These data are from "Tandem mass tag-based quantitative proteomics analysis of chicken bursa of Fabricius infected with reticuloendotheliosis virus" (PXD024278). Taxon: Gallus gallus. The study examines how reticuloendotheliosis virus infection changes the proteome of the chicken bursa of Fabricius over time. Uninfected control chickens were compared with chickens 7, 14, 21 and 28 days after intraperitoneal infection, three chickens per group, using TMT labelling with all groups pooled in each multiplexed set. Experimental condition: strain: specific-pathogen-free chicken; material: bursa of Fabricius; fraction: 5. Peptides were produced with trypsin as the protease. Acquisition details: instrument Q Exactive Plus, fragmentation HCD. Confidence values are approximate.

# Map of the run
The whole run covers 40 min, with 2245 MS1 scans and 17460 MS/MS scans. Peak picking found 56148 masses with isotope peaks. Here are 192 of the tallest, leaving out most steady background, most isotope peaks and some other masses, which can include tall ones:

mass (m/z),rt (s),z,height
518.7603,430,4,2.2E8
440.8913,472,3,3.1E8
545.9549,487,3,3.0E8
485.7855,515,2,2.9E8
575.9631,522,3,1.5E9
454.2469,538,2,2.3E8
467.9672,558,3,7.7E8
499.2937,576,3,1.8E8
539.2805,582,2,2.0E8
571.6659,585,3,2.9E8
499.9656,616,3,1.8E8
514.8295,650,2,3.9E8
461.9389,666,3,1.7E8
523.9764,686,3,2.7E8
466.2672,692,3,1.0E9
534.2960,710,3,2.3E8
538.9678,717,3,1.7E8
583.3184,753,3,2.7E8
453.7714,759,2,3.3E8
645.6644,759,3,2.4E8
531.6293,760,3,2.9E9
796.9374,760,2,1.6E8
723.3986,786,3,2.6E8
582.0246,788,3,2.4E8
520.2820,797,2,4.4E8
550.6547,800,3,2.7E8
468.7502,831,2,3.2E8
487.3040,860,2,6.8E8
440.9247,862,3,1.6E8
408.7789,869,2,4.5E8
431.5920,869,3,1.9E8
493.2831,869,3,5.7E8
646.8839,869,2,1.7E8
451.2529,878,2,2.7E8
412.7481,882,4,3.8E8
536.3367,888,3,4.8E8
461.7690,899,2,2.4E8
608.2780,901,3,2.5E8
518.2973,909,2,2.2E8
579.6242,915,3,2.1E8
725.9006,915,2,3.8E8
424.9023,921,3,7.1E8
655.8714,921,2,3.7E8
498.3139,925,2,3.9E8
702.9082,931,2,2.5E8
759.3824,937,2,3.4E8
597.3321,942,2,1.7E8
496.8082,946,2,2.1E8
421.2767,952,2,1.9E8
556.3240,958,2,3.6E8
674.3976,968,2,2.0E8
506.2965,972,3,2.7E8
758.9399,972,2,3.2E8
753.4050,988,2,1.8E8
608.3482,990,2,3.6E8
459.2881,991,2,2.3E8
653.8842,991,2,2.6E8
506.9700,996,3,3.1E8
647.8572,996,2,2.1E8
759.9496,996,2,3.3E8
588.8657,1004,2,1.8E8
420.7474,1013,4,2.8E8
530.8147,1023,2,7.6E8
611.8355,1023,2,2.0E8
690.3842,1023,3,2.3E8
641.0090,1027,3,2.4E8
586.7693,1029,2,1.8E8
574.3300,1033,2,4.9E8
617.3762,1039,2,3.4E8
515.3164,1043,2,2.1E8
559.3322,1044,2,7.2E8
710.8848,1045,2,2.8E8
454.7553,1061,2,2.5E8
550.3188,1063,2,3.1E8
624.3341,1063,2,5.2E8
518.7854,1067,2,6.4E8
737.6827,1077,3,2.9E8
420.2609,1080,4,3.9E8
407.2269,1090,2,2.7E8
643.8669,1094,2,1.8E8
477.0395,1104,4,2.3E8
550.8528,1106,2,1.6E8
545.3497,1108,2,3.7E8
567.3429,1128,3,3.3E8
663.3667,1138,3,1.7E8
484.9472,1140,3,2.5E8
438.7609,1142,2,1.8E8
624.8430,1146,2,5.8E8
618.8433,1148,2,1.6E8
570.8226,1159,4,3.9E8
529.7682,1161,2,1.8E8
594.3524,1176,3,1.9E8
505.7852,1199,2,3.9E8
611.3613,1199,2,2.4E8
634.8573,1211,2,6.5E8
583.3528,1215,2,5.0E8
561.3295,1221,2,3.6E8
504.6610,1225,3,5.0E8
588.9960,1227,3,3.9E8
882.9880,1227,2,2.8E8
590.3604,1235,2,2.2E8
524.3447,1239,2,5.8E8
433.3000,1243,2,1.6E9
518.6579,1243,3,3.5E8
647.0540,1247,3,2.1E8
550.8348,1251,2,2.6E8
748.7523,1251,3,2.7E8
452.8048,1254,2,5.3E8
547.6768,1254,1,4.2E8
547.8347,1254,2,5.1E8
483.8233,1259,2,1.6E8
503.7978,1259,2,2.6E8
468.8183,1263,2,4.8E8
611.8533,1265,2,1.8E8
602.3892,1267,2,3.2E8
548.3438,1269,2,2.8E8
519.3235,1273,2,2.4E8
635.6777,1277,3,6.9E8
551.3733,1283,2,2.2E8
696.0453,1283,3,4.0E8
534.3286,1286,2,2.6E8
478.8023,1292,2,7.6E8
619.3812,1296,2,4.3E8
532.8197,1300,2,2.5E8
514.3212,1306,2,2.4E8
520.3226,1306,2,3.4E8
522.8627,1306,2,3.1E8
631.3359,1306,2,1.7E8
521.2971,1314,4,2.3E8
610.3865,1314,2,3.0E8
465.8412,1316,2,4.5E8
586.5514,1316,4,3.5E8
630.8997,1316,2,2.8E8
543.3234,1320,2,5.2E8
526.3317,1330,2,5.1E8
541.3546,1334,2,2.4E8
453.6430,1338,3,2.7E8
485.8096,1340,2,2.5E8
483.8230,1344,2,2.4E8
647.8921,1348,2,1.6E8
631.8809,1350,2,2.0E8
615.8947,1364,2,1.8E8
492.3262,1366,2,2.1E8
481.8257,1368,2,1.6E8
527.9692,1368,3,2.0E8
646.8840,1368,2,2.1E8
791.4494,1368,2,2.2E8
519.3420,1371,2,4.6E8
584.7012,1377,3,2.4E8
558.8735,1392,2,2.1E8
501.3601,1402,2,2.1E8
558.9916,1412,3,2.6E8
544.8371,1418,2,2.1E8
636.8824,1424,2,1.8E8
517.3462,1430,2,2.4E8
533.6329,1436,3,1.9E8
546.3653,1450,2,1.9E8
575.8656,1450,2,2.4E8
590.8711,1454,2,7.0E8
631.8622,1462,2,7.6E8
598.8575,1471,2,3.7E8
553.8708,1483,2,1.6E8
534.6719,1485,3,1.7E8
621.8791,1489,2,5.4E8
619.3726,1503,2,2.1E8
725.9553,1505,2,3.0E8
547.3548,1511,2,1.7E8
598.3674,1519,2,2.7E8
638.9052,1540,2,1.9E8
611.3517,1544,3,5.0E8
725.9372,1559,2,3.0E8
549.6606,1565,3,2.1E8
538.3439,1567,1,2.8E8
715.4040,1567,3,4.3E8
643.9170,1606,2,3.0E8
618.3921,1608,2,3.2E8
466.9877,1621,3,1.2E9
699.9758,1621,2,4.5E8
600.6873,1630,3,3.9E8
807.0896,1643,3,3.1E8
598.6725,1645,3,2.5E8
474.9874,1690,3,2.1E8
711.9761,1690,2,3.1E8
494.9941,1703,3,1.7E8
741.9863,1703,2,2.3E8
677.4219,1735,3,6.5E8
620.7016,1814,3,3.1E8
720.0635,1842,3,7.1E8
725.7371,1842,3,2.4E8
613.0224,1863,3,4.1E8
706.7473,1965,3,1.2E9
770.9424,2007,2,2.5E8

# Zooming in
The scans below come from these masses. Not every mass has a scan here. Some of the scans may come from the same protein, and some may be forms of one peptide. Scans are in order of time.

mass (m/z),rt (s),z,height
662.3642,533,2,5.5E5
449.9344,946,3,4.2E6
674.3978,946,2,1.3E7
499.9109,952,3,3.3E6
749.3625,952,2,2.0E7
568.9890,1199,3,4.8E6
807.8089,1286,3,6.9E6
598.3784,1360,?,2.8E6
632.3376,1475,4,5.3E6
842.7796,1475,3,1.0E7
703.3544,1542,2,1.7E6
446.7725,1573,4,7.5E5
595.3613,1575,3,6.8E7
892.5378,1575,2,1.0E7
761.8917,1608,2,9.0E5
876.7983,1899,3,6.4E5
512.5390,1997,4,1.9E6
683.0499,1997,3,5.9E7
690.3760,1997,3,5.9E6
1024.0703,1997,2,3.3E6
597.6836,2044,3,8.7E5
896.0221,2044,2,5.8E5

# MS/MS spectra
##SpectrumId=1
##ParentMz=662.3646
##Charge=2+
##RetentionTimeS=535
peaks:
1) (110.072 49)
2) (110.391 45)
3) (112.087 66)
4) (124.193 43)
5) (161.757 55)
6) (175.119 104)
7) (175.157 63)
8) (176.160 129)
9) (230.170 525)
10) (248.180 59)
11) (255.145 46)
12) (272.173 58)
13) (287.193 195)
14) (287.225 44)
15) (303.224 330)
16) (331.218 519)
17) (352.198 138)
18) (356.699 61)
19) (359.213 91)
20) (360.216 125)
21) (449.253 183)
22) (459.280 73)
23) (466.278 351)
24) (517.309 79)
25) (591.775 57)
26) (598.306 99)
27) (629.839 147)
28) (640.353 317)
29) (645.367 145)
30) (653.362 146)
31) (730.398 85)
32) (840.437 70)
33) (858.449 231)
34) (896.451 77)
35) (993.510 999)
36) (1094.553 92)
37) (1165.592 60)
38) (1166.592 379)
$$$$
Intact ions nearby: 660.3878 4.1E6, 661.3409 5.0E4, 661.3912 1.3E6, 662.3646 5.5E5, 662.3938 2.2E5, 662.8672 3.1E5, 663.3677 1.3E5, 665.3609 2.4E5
Annotated peaks:
175.119,y1 +R
272.173,y2 +P
466.278,y4 +PP
896.451,y9
993.510,y10 +P
331.218,b1 +[TMT6plex]-T
730.398,b6
858.449,b7 +Q
255.145,y2-NH3
352.198,y3-NH3
449.253,y4-NH3
840.437,b7-H2O
303.224,a1
653.362,p-H2O++
112.087,Imm-R-NH3
230.170,whole tag
Possible peptides:
* [TMT6plex]-TPGSASQPPPR, probability 0.99
From: Dematin (DMTN, A0A8V0Z6M8)

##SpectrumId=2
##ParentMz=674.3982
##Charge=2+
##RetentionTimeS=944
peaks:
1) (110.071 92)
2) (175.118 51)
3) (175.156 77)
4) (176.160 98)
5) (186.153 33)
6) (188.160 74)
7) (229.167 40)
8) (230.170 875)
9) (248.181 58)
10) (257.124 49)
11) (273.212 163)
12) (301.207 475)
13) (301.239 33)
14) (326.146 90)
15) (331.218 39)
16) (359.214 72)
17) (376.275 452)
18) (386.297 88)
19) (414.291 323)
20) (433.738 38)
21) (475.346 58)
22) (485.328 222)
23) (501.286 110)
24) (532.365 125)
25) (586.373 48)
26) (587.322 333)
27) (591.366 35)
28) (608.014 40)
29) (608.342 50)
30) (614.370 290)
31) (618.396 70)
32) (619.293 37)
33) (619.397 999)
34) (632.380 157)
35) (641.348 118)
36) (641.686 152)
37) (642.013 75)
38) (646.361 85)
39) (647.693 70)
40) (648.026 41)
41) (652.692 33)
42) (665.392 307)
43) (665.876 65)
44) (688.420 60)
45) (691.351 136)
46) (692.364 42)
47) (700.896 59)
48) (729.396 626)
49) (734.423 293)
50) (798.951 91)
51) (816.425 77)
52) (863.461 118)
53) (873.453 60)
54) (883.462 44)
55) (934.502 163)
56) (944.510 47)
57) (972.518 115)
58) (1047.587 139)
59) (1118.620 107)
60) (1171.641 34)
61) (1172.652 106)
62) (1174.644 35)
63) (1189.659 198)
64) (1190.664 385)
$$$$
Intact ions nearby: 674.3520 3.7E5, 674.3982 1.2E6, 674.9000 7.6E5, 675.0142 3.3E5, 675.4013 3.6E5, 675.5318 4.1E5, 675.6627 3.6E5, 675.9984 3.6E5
Annotated peaks:
376.275,y1 +K[TMT6plex]
475.346,y2 +V
532.365,y3 +G
619.397,y4 +S
734.423,y5 +N[Deamidated]
863.461,y6 +E
934.502,y7 +A
1047.587,y8 +L
301.207,b1 +[TMT6plex]-A
414.291,b2 +L
485.328,b3 +A
614.370,b4 +E
729.396,b5 +N[Deamidated]
816.425,b6 +S
873.453,b7 +G
972.518,b8 +V
273.212,a1
386.297,a2
586.373,a4
665.392,p-H2O++
230.170,whole tag
Possible peptides:
* [TMT6plex]-ALAEN[Deamidated]SGVK[TMT6plex], probability 0.99
From: T-complex protein 1 subunit theta (CCT8, Q6EE31)

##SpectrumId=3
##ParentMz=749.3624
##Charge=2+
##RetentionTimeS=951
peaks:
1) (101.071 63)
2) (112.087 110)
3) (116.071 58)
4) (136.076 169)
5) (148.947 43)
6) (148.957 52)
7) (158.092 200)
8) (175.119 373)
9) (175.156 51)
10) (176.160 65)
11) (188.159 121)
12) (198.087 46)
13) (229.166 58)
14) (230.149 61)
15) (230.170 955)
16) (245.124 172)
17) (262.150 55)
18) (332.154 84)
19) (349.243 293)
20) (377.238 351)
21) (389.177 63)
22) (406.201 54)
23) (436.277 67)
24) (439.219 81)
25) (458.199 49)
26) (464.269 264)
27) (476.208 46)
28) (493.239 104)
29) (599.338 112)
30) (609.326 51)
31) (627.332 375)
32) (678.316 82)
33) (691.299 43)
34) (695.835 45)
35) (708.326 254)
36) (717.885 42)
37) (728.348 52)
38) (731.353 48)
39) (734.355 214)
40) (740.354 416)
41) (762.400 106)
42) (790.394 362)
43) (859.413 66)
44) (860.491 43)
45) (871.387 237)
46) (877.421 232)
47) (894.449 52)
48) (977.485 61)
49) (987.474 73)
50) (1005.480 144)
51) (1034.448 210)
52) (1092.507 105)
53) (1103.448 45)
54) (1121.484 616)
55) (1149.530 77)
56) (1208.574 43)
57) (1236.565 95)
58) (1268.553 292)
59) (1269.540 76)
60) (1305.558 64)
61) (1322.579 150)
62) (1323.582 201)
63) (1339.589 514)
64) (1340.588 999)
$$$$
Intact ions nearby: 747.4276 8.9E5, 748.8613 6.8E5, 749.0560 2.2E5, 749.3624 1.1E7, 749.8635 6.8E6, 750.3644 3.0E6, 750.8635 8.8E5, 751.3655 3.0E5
Annotated peaks:
175.119,y1 +R
262.150,y2 +S
406.201,y4 +GS
493.239,y5 +S
708.326,y7 +SQ
871.387,y8 +Y
1034.448,y9 +Y
1121.484,y10 +S
377.238,b1 +[TMT6plex]-F
464.269,b2 +S
627.332,b3 +Y
790.394,b4 +Y
877.421,b5 +S
1005.480,b6 +Q
1092.507,b7 +S
1149.530,b8 +G
1236.565,b9 +S
1323.582,b10 +S
158.092,y1-NH3
245.124,y2-NH3
332.154,y3-NH3
389.177,y4-NH3
476.208,y5-NH3
691.299,y7-NH3
609.326,b3-H2O
859.413,b5-H2O
987.474,b6-H2O
349.243,a1
436.277,a2
599.338,a3
762.400,a4
977.485,a6
1208.574,a9
740.354,p-H2O++
101.071,Imm-Q
112.087,Imm-R-NH3
136.076,Imm-Y
230.170,whole tag
Possible peptides:
* [TMT6plex]-FSYYSQSGSSR, probability 0.99
From: Serine/arginine-rich splicing factor 5a (SRSF5A, A0A8V0Z7S3)

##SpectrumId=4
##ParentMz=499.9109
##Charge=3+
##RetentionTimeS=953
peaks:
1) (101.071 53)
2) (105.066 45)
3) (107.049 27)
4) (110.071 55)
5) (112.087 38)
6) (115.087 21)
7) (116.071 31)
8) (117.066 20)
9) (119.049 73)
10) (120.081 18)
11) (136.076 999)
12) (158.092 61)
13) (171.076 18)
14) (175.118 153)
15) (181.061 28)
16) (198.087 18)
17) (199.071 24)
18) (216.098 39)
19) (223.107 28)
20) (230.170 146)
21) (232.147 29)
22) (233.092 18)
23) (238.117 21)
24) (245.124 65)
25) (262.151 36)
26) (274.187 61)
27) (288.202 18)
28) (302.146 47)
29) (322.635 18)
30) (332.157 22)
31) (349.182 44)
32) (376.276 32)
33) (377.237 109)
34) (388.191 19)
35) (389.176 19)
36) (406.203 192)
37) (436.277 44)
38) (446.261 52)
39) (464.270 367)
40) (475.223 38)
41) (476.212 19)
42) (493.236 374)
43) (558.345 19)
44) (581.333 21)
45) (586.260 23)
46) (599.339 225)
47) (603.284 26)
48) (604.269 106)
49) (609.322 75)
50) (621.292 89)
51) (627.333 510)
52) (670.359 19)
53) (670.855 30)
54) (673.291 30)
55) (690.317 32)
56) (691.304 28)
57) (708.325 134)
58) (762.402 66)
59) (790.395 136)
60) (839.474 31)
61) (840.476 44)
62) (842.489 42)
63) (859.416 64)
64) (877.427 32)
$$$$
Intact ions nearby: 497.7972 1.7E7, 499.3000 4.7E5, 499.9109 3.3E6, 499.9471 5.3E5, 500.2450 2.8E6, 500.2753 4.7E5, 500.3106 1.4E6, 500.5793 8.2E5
Same neutral mass as scan 3, at another charge and at about the same time. The peaks in common include scan 3's b3, b4, b5, y1, y2, y4, y5 and y7.
Annotated peaks:
175.118,y1 +R
262.151,y2 +S
349.182,y3 +S
406.203,y4 +G
493.236,y5 +S
621.292,y6 +Q
708.325,y7 +S
377.237,b1 +[TMT6plex]-F
464.270,b2 +S
627.333,b3 +Y
790.395,b4 +Y
877.427,b5 +S
158.092,y1-NH3
245.124,y2-NH3
332.157,y3-NH3
388.191,y4-H2O
389.176,y4-NH3
475.223,y5-H2O
476.212,y5-NH3
238.117,y5-H2O++
603.284,y6-H2O
604.269,y6-NH3
302.146,y6-H2O++
690.317,y7-H2O
691.304,y7-NH3
446.261,b2-H2O
609.322,b3-H2O
859.416,b5-H2O
436.277,a2
599.339,a3
762.402,a4
198.087,int SQ-H2O
216.098,int SQ
101.071,Imm-Q
112.087,Imm-R-NH3
120.081,Imm-F
136.076,Imm-Y
230.170,whole tag
Possible peptides:
* [TMT6plex]-FSYYSQSGSSR, probability 0.99
From: Serine/arginine-rich splicing factor 5a (SRSF5A, A0A8V0Z7S3)

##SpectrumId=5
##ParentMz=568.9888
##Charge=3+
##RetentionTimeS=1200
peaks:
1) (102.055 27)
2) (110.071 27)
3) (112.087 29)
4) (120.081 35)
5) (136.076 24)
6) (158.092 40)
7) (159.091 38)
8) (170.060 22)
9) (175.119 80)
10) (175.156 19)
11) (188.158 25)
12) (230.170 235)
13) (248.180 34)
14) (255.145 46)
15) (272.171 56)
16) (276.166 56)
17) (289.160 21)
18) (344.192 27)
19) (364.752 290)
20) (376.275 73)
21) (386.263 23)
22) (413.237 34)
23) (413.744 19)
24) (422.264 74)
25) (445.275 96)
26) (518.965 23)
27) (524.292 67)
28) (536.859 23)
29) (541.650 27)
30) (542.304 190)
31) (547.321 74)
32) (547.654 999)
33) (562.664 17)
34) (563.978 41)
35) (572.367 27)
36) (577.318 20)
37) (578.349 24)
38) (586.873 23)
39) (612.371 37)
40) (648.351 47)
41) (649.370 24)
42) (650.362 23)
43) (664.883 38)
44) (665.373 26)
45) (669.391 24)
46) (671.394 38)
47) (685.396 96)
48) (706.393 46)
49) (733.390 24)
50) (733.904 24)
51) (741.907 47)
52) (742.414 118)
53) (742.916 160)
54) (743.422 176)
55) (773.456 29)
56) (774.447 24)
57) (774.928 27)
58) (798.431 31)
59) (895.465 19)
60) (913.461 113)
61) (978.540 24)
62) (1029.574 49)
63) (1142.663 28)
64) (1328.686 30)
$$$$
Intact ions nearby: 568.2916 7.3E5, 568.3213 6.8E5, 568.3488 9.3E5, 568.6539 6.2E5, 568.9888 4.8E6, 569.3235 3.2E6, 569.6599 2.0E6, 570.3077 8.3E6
Annotated peaks:
175.119,y1 +R
272.171,y2 +P
364.752,y4++ +VK[TMT6plex]
422.264,y5++ +D
1029.574,y7 +GE
1142.663,y8 +L
664.883,y9++ +W
733.390,b4
158.092,y1-NH3
255.145,y2-NH3
612.371,b3-CH4SO
669.391,b4-CH4SO
798.431,b5-CH4SO
913.461,b6-CH4SO
547.654,p-CH4SO+++
102.055,Imm-E
112.087,Imm-R-NH3
159.091,Imm-W
230.170,whole tag
Possible peptides:
* [TMT6plex]-M[Oxidation]WLGEDVK[TMT6plex]PR, probability 0.99
From: Bifunctional UDP-N-acetylglucosamine 2-epimerase/N-acetylmannosamine kinase (GNE, A0A8V0YL47)

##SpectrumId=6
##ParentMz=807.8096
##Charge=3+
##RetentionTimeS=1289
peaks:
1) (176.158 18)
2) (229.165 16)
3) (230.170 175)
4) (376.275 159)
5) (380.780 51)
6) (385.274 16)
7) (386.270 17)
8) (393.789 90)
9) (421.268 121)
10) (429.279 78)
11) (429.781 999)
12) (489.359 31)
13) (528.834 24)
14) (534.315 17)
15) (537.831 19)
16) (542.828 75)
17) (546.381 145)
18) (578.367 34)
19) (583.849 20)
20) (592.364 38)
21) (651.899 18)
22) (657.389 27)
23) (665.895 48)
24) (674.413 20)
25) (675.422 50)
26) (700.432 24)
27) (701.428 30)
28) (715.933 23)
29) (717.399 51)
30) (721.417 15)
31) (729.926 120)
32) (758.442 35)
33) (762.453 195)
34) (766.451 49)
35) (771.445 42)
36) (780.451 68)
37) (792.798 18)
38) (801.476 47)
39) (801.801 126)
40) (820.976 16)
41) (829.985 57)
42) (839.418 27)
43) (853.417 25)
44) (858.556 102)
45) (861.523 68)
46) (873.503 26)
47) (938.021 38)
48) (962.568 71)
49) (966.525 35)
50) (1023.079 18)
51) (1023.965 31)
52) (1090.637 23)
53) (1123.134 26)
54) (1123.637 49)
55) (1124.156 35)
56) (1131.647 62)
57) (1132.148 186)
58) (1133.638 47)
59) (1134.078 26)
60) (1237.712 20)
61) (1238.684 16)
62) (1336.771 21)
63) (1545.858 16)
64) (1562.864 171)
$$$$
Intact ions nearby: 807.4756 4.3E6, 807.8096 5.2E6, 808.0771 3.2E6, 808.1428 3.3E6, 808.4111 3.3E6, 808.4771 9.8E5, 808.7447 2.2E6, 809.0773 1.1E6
Annotated peaks:
376.275,y1 +K[TMT6plex]
489.359,y2 +L
546.381,y3 +G
675.422,y4 +E
762.453,y5 +S
861.523,y6 +V
962.568,y7 +T
1090.637,y8 +Q
1336.771,y10 +VF
1562.864,y12 +PE
386.270,b1 +[TMT6plex]-R
858.556,b3 +K[TMT6plex]D
429.781,b3++
542.828,b5++ +PE
592.364,b6++ +V
665.895,b7++ +F
729.926,b8++ +Q
780.451,b9++ +T
829.985,b10++ +V
873.503,b11++ +S
938.021,b12++ +E
966.525,b13++ +G
1023.079,b14++ +L
421.268,b3-NH3++
534.315,b5-NH3++
583.849,b6-NH3++
657.389,b7-NH3++
721.417,b8-NH3++
771.445,b9-H2O++
820.976,b10-H2O++
801.476,p-H2O+++
801.801,p-NH3+++
230.170,whole tag
Possible peptides:
* [TMT6plex]-RK[TMT6plex]DPEVFQTVSEGLK[TMT6plex] isolated at M+1, probability 0.99
From: EHD3 protein (RCJMB04_3g13, Q5ZM17)

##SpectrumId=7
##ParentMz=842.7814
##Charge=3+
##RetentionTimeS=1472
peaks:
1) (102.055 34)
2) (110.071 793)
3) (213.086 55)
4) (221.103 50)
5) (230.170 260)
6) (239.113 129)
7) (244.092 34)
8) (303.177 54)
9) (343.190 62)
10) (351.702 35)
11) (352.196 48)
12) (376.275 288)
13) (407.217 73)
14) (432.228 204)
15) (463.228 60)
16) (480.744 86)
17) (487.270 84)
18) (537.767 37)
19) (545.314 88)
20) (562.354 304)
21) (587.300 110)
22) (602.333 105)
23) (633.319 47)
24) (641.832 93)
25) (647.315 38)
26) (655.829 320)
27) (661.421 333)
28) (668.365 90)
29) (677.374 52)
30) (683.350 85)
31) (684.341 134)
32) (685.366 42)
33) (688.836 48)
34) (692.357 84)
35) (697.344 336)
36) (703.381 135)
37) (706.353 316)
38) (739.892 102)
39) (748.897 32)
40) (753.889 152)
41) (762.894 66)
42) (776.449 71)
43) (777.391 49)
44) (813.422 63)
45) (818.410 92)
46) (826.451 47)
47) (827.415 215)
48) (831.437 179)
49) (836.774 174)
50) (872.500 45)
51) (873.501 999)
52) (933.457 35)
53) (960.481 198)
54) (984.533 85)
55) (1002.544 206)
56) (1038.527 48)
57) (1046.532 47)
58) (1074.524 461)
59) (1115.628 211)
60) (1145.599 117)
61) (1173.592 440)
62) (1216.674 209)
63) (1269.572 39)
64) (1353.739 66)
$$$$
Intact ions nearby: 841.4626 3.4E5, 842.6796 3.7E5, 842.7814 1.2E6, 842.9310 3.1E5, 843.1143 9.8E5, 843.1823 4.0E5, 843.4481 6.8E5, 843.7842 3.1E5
Annotated peaks:
376.275,y1 +K[TMT6plex]
562.354,y2 +W
661.421,y3 +V
776.449,y4 +D
873.501,y5 +P
1002.544,y6 +E
1115.628,y7 +L
1216.674,y8 +T
1353.739,y9 +H
677.374,y9++
432.228,b2 +[TMT6plex]-SD
545.314,b3 +L
602.333,b4 +G
703.381,b5 +T
831.437,b6 +Q
960.481,b7 +E
1074.524,b8 +N
1173.592,b9 +V
655.829,b10++ +H
706.353,b11++ +T
762.894,b12++ +L
827.415,b13++ +E
933.457,b15++ +PD
984.533,y6-H2O
668.365,y9-H2O++
685.366,b5-H2O
813.422,b6-H2O
647.315,b10-NH3++
697.344,b11-H2O++
753.889,b12-H2O++
818.410,b13-H2O++
1046.532,a8
1145.599,a9
836.774,p-H2O+++
213.086,int PD
221.103,int HT-H2O
239.113,int HT
244.092,int EN
352.196,int HTL
102.055,Imm-E
110.071,Imm-H
230.170,whole tag
Possible peptides:
* [TMT6plex]-SDLGTQENVHTLEPDVWK[TMT6plex], probability 0.99
From: Phosphatidylinositol transfer protein alpha isoform (PITPNA, A0A8V1ACC5)

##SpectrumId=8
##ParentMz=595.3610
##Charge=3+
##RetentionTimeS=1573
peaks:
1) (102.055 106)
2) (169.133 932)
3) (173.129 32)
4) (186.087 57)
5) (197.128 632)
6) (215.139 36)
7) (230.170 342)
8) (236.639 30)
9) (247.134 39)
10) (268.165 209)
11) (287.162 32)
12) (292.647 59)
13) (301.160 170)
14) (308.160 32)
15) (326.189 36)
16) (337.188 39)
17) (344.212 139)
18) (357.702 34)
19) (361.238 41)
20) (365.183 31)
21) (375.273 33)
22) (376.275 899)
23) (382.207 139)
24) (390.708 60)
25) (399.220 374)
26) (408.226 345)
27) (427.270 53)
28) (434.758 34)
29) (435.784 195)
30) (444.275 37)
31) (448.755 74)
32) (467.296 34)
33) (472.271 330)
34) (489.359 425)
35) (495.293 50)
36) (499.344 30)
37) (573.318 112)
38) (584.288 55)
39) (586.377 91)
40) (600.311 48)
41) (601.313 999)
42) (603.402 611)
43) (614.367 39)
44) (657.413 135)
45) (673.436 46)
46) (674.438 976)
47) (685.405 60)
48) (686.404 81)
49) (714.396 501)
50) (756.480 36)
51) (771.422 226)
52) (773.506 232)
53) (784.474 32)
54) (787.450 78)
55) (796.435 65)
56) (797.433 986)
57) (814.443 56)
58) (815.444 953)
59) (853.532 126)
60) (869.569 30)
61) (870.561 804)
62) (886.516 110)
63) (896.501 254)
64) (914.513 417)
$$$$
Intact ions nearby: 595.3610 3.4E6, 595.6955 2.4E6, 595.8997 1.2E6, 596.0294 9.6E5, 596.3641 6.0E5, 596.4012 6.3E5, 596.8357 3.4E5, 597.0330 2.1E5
Annotated peaks:
376.275,y1 +K[TMT6plex]
489.359,y2 +L
603.402,y3 +N
674.438,y4 +A
773.506,y5 +V
870.561,y6 +P
435.784,y6++
344.212,b1 +[TMT6plex]-N
472.271,b2 +Q
601.313,b3 +E
714.396,b4 +I
815.444,b5 +T
914.513,b6 +V
586.377,y3-NH3
657.413,y4-NH3
756.480,y5-NH3
853.532,y6-NH3
427.270,y6-NH3++
584.288,b3-NH3
797.433,b5-H2O
896.501,b6-H2O
444.275,a2
573.318,a3
686.404,a4
787.450,a5
886.516,a6
169.133,int VP-CO
186.087,int AN
197.128,int VP
215.139,int IT
268.165,int PVA
382.207,int PVAN
495.293,int PVANL
102.055,Imm-E
230.170,whole tag
Possible peptides:
* [TMT6plex]-NQEITVPVANLK[TMT6plex], probability 0.99
From: Nucleophosmin/nucleoplasmin 3 (NPM3, A0A8V0ZN24)

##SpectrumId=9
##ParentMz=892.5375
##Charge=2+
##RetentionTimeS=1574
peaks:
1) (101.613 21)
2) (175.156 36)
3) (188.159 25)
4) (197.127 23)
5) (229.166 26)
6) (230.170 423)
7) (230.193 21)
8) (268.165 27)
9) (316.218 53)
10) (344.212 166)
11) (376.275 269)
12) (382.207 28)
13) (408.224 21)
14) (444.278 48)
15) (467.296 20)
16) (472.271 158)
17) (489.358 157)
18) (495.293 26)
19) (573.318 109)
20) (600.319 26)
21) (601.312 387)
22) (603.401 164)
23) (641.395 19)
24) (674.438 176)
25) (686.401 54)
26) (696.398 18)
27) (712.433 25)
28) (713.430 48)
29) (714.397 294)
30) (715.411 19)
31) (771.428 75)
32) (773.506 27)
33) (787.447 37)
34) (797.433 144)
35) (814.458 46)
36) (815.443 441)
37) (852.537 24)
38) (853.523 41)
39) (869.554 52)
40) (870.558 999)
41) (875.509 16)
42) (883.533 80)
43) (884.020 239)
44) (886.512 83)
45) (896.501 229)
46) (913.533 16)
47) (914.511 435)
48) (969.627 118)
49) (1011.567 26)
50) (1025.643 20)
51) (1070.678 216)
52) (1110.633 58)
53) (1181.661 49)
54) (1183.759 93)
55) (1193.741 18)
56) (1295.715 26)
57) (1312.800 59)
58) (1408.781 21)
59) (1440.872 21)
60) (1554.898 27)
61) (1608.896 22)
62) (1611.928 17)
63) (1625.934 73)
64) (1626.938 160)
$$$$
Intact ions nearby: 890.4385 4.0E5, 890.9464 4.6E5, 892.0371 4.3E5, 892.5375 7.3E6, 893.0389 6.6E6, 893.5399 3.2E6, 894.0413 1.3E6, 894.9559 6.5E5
Same neutral mass as scan 8, at another charge and at about the same time. Recurring here: scan 8's b5, b6, y1, y2, y3, y4, y5 and y6.
Annotated peaks:
376.275,y1 +K[TMT6plex]
489.358,y2 +L
603.401,y3 +N
674.438,y4 +A
773.506,y5 +V
870.558,y6 +P
969.627,y7 +V
1070.678,y8 +T
1183.759,y9 +I
1312.800,y10 +E
344.212,b1 +[TMT6plex]-N
472.271,b2 +Q
601.312,b3 +E
714.397,b4 +I
815.443,b5 +T
914.511,b6 +V
1011.567,b7 +P
1110.633,b8 +V
1181.661,b9 +A
1295.715,b10 +N
797.433,b5-H2O
896.501,b6-H2O
316.218,a1
444.278,a2
573.318,a3
686.401,a4
787.447,a5
886.512,a6
883.533,p-H2O++
884.020,p-NH3++
197.127,int VP
268.165,int PVA
382.207,int PVAN
495.293,int PVANL
230.170,whole tag
Possible peptides:
* [TMT6plex]-NQEITVPVANLK[TMT6plex], probability 0.99
From: Nucleophosmin/nucleoplasmin 3 (NPM3, A0A8V0ZN24)

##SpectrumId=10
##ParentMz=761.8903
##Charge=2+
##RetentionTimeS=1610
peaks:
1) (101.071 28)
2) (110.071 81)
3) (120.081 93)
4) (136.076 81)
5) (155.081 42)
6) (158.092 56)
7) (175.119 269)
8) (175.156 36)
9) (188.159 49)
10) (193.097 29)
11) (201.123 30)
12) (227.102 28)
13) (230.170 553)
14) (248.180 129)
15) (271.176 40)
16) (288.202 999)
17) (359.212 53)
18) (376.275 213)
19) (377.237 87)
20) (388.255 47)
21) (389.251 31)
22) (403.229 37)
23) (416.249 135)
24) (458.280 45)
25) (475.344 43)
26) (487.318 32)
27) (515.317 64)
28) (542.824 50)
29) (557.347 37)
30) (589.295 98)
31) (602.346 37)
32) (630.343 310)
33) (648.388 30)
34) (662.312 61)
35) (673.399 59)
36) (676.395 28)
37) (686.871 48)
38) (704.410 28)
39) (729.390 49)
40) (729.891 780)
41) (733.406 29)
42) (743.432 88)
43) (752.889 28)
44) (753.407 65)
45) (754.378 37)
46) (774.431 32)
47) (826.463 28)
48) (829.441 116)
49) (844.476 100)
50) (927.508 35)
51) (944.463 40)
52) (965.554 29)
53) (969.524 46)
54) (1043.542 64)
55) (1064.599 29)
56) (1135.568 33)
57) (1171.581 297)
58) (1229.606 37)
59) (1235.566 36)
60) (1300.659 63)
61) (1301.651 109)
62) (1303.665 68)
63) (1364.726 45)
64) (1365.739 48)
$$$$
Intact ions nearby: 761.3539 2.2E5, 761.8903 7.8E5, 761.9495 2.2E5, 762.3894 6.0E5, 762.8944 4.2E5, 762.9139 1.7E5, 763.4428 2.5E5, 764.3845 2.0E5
Annotated peaks:
175.119,y1 +R
288.202,y2 +I
403.229,y3 +D
416.249,b1 +[TMT6plex]-W
515.317,b2 +V
630.343,b3 +D
743.432,b4 +L
844.476,b5 +T
158.092,y1-NH3
271.176,y2-NH3
829.441,y7-CH4SO
944.463,y8-CH4SO
826.463,b5-H2O
927.508,b6-CH4SO
1171.581,b8-CH4SO
388.255,a1
487.318,a2
602.346,a3
729.891,p-CH4SO++
752.889,p-H2O++
230.170,whole tag
Possible peptides:
* [TMT6plex]-WVDLTM[Oxidation]EDIR, probability 0.95
From: Phosphatidylinositol transfer protein alpha isoform (PITPNA, A0A8V1ACC5)

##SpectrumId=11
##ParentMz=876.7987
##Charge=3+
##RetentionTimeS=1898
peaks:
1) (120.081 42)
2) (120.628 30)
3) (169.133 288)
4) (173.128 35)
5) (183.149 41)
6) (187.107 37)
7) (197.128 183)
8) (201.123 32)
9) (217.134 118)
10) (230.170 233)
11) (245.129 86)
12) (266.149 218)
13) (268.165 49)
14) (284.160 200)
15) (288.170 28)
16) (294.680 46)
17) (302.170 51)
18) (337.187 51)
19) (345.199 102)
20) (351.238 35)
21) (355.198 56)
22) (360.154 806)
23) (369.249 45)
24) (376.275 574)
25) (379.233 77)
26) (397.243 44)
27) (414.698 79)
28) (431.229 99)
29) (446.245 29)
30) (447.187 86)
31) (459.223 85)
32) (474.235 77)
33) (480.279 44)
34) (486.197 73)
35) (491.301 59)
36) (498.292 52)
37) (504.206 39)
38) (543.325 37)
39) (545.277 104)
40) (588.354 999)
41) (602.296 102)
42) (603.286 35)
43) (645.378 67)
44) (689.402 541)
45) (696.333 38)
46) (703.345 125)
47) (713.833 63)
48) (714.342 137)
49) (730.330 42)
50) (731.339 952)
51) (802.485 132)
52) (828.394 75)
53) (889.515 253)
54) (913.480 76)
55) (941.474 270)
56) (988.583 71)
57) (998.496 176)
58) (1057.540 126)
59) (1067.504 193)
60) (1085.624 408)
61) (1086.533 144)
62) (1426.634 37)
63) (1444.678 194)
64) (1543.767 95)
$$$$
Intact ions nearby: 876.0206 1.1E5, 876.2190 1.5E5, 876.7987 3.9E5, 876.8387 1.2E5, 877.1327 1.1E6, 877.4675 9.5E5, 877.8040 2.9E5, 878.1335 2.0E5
Annotated peaks:
376.275,y1 +K[TMT6plex]
491.301,y2 +D
588.354,y3 +P
294.680,y3++
689.402,y4 +T
802.485,y5 +I
889.515,y6 +S
988.583,y7 +V
543.325,y8++ +P
345.199,b1 +[TMT6plex]-D
474.235,b2 +E
545.277,b3 +A
602.296,b4 +G
731.339,b5 +E
828.394,b6 +P
941.474,b7 +L
998.496,b8 +G
1444.678,b12
446.245,a2
703.345,a5
913.480,a7
169.133,int VP-CO
173.128,int SI-CO
187.107,int VS
197.128,int VP
201.123,int SI
217.134,int PF-CO
245.129,int PF
266.149,int PVS-H2O
268.165,int PLG
284.160,int PVS
302.170,int SIT
355.198,int PLGS
360.154,int PFD
397.243,int PVSI
447.187,int SPFD
459.223,int PFDV
498.292,int PVSIT
120.081,Imm-F
230.170,whole tag
Possible peptides:
* [TMT6plex]-DEAGEPLGSPFDVPVSITPDK[TMT6plex], probability 0.99
From: Notchless protein homolog 1 (NLE1, A0A8V1AF68)

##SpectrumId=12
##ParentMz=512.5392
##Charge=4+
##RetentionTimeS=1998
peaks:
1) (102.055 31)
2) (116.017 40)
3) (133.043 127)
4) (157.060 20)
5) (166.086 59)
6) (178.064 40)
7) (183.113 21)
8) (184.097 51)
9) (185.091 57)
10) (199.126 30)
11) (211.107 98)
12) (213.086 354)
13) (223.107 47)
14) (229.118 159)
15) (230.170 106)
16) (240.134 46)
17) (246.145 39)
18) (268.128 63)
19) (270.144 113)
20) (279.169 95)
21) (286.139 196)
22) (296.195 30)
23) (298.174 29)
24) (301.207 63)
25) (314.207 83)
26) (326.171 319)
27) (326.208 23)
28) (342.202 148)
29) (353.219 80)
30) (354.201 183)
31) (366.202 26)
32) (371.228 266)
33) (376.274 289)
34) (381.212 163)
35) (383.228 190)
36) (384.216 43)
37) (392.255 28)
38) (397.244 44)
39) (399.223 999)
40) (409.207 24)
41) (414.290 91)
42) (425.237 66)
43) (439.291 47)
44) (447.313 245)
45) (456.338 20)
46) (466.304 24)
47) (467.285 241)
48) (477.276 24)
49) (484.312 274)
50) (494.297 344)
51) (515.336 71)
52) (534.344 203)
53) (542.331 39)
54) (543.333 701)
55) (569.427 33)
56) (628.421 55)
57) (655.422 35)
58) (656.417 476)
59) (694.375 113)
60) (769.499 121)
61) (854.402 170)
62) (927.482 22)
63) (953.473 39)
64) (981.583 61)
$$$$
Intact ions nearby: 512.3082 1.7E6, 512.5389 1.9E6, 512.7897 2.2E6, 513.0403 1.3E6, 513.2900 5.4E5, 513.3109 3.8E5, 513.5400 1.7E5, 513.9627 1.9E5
Annotated peaks:
376.274,y1 +K[TMT6plex]
447.313,y2 +A
534.344,y3 +S
694.375,y4 +C[Carbamidomethyl]
854.402,y5 +C[Carbamidomethyl]
953.473,y6 +V
301.207,b1 +[TMT6plex]-A
414.290,b2 +L
543.333,b3 +E
656.417,b4 +I
769.499,b5 +L
981.583,b7 +PD
515.336,a3
628.421,a4
326.171,int LPD
425.237,int PDLV
102.055,Imm-E
133.043,Imm-C(cam)
230.170,whole tag
Possible peptides:
* [TMT6plex]-ALEILPDLVC[Carbamidomethyl]C[Carbamidomethyl]SAK[TMT6plex], probability 0.99
From: T-complex protein 1 subunit theta (CCT8, Q6EE31)

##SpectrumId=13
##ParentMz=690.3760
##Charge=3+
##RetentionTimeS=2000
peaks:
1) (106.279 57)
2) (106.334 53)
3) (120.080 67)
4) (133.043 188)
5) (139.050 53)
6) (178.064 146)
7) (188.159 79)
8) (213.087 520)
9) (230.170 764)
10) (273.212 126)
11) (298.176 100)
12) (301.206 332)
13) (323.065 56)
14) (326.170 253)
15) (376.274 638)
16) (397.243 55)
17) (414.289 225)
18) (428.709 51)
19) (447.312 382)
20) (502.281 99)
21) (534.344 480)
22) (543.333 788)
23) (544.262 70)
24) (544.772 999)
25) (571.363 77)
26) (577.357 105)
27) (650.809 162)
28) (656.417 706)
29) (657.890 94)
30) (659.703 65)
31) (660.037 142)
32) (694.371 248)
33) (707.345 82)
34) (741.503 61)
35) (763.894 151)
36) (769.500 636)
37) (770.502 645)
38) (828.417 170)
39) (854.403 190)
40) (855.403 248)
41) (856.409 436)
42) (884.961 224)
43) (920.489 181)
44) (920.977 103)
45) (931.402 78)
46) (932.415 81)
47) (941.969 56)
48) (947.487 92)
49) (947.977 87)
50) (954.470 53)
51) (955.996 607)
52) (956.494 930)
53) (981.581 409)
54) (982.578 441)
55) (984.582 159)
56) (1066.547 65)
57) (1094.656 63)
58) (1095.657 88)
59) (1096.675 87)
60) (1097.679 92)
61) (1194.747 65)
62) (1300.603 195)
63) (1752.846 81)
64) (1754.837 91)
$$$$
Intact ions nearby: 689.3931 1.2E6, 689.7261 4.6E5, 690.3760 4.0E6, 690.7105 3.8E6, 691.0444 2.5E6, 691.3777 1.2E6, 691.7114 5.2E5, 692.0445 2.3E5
Annotated peaks: no assignments
Possible peptides: not identified

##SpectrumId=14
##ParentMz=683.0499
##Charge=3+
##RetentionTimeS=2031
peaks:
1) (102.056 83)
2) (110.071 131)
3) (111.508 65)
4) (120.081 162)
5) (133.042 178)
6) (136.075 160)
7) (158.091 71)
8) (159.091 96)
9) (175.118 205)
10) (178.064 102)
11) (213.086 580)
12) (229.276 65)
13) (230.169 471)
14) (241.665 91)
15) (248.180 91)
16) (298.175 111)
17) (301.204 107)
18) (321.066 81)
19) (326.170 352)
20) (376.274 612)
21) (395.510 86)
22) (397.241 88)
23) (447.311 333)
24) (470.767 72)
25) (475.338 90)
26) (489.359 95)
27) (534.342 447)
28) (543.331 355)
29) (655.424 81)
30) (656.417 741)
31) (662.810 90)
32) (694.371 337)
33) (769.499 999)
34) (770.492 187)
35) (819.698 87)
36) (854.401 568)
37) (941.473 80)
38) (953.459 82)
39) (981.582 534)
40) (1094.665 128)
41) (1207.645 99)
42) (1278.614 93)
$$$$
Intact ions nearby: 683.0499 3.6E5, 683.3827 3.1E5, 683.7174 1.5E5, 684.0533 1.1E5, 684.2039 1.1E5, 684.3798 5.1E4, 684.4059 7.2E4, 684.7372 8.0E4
Same neutral mass as scan 12, at another charge. Recurring here: scan 12's b5, b7, y1, y2, y3, y4, y5 and y6.
Annotated peaks:
376.274,y1 +K[TMT6plex]
447.311,y2 +A
534.342,y3 +S
694.371,y4 +C[Carbamidomethyl]
854.401,y5 +C[Carbamidomethyl]
953.459,y6 +V
301.204,b1 +[TMT6plex]-A
543.331,b3 +LE
656.417,b4 +I
769.499,b5 +L
981.582,b7 +PD
1094.665,b8 +L
213.086,int PD
321.066,int C[Carbamidomethyl]C[Carbamidomethyl]
326.170,int LPD
102.056,Imm-E
133.042,Imm-C(cam)
230.169,whole tag
Possible peptides:
* [TMT6plex]-ALEILPDLVC[Carbamidomethyl]C[Carbamidomethyl]SAK[TMT6plex], probability 0.99
From: T-complex protein 1 subunit theta (CCT8, Q6EE31)

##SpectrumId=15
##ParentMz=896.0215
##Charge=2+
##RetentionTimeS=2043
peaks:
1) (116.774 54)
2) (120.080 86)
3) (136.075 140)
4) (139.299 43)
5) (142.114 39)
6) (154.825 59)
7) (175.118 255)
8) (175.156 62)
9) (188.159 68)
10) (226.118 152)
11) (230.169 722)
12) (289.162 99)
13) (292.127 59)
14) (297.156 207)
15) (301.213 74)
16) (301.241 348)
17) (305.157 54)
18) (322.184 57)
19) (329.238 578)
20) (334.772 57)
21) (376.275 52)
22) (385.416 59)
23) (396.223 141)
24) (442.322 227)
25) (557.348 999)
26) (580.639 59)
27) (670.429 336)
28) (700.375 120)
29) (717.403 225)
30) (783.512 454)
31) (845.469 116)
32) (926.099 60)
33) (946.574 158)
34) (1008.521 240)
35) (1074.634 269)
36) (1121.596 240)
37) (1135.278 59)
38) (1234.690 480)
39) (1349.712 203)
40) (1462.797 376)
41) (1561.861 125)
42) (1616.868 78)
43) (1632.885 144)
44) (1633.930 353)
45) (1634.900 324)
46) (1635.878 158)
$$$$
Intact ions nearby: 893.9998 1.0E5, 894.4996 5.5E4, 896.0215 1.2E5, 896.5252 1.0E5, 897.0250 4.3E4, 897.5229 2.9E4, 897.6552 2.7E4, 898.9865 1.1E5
Annotated peaks:
175.118,y1 +R
322.184,y2 +F
717.403,y6
845.469,y7 +Q
1008.521,y8 +Y
1121.596,y9 +I
1234.690,y10 +I
1349.712,y11 +D
1462.797,y12 +L
329.238,b1 +[TMT6plex]-V
442.322,b2 +L
557.348,b3 +D
670.429,b4 +I
783.512,b5 +I
946.574,b6 +Y
1074.634,b7 +Q
305.157,y2-NH3
700.375,y6-NH3
301.241,a1
226.118,int QP
292.127,int YQ
297.156,int PQA
396.223,int PQAV
120.080,Imm-F
136.075,Imm-Y
230.169,whole tag
Possible peptides:
* [TMT6plex]-VLDIIYQPQAVFR, probability 0.99
From: Notchless protein homolog 1 (NLE1, A0A8V1AF68)

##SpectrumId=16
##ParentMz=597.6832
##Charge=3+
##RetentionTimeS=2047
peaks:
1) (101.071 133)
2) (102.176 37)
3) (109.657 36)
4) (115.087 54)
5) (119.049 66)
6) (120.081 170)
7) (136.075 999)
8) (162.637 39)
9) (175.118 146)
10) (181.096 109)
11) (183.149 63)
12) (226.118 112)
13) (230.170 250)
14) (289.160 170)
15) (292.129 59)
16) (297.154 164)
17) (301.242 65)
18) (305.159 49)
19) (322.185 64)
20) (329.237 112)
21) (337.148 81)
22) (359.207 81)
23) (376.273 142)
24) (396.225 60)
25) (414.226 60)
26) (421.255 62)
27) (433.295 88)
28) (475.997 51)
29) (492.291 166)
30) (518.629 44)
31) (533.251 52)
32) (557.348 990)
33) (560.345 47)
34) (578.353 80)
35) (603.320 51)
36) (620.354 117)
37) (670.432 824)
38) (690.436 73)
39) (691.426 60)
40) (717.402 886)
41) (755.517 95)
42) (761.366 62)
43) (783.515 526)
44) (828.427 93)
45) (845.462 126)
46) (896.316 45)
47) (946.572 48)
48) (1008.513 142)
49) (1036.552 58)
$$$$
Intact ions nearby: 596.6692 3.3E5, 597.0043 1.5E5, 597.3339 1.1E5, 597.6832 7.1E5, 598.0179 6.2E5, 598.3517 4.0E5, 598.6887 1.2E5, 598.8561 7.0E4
The same neutral mass as scan 15, in a different charge state and at about the same time. Shared peaks include that scan's b4, b5, b6, y1, y2, y6, y7 and y8.
Annotated peaks:
175.118,y1 +R
322.185,y2 +F
421.255,y3 +V
492.291,y4 +A
620.354,y5 +Q
717.402,y6 +P
359.207,y6++
845.462,y7 +Q
1008.513,y8 +Y
329.237,b1 +[TMT6plex]-V
557.348,b3 +LD
670.432,b4 +I
783.515,b5 +I
946.572,b6 +Y
305.159,y2-NH3
603.320,y5-NH3
828.427,y7-NH3
301.242,a1
755.517,a5
226.118,int QP
292.129,int YQ
297.154,int PQA
396.225,int PQAV
101.071,Imm-Q
120.081,Imm-F
136.075,Imm-Y
230.170,whole tag
Possible peptides:
* [TMT6plex]-VLDIIYQPQAVFR, probability 0.99
From: Notchless protein homolog 1 (NLE1, A0A8V1AF68)

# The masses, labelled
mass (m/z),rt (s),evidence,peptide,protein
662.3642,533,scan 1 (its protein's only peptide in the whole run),[TMT6plex]-TPGSASQPPPR,DMTN (rests on one peptide)
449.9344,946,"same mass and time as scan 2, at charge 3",[TMT6plex]-ALAEN[Deamidated]SGVK[TMT6plex],CCT8
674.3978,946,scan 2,[TMT6plex]-ALAEN[Deamidated]SGVK[TMT6plex],CCT8
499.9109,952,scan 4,[TMT6plex]-FSYYSQSGSSR,SRSF5A
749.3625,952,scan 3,[TMT6plex]-FSYYSQSGSSR,SRSF5A
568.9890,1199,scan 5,[TMT6plex]-M[Oxidation]WLGEDVK[TMT6plex]PR,GNE
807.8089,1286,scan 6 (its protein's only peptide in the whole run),[TMT6plex]-RK[TMT6plex]DPEVFQTVSEGLK[TMT6plex] isolated at M+1,EHD3 protein (Q5ZM17) (rests on one peptide)
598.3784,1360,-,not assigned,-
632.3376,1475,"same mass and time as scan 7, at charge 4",[TMT6plex]-SDLGTQENVHTLEPDVWK[TMT6plex],PITPNA
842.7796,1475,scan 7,[TMT6plex]-SDLGTQENVHTLEPDVWK[TMT6plex],PITPNA
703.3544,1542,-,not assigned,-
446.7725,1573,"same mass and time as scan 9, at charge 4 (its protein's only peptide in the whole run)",[TMT6plex]-NQEITVPVANLK[TMT6plex],NPM3 (rests on one peptide)
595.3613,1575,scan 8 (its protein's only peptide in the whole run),[TMT6plex]-NQEITVPVANLK[TMT6plex],NPM3 (rests on one peptide)
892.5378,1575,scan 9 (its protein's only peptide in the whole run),[TMT6plex]-NQEITVPVANLK[TMT6plex],NPM3 (rests on one peptide)
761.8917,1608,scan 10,[TMT6plex]-WVDLTM[Oxidation]EDIR,PITPNA
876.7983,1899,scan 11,[TMT6plex]-DEAGEPLGSPFDVPVSITPDK[TMT6plex],NLE1
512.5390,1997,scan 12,[TMT6plex]-ALEILPDLVC[Carbamidomethyl]C[Carbamidomethyl]SAK[TMT6plex],CCT8
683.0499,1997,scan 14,[TMT6plex]-ALEILPDLVC[Carbamidomethyl]C[Carbamidomethyl]SAK[TMT6plex],CCT8
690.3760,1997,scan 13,not assigned,-
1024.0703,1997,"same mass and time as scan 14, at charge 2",[TMT6plex]-ALEILPDLVC[Carbamidomethyl]C[Carbamidomethyl]SAK[TMT6plex],CCT8
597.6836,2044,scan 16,[TMT6plex]-VLDIIYQPQAVFR,NLE1
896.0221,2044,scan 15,[TMT6plex]-VLDIIYQPQAVFR,NLE1

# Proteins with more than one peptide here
- Scans 2, 12 and 14: 2 peptides of T-complex protein 1 subunit theta (CCT8, Q6EE31). These scans cover residues 139-152 and 451-459 of its 548 residues.
- Scans 7 and 10: 2 peptides of Phosphatidylinositol transfer protein alpha isoform (PITPNA, A0A8V1ACC5). These scans cover residues 119-136 and 237-246 of its 273 residues.
- Scans 11, 15 and 16: 2 peptides of Notchless protein homolog 1 (NLE1, A0A8V1AF68). These scans cover residues 85-105 and 149-161 of its 547 residues.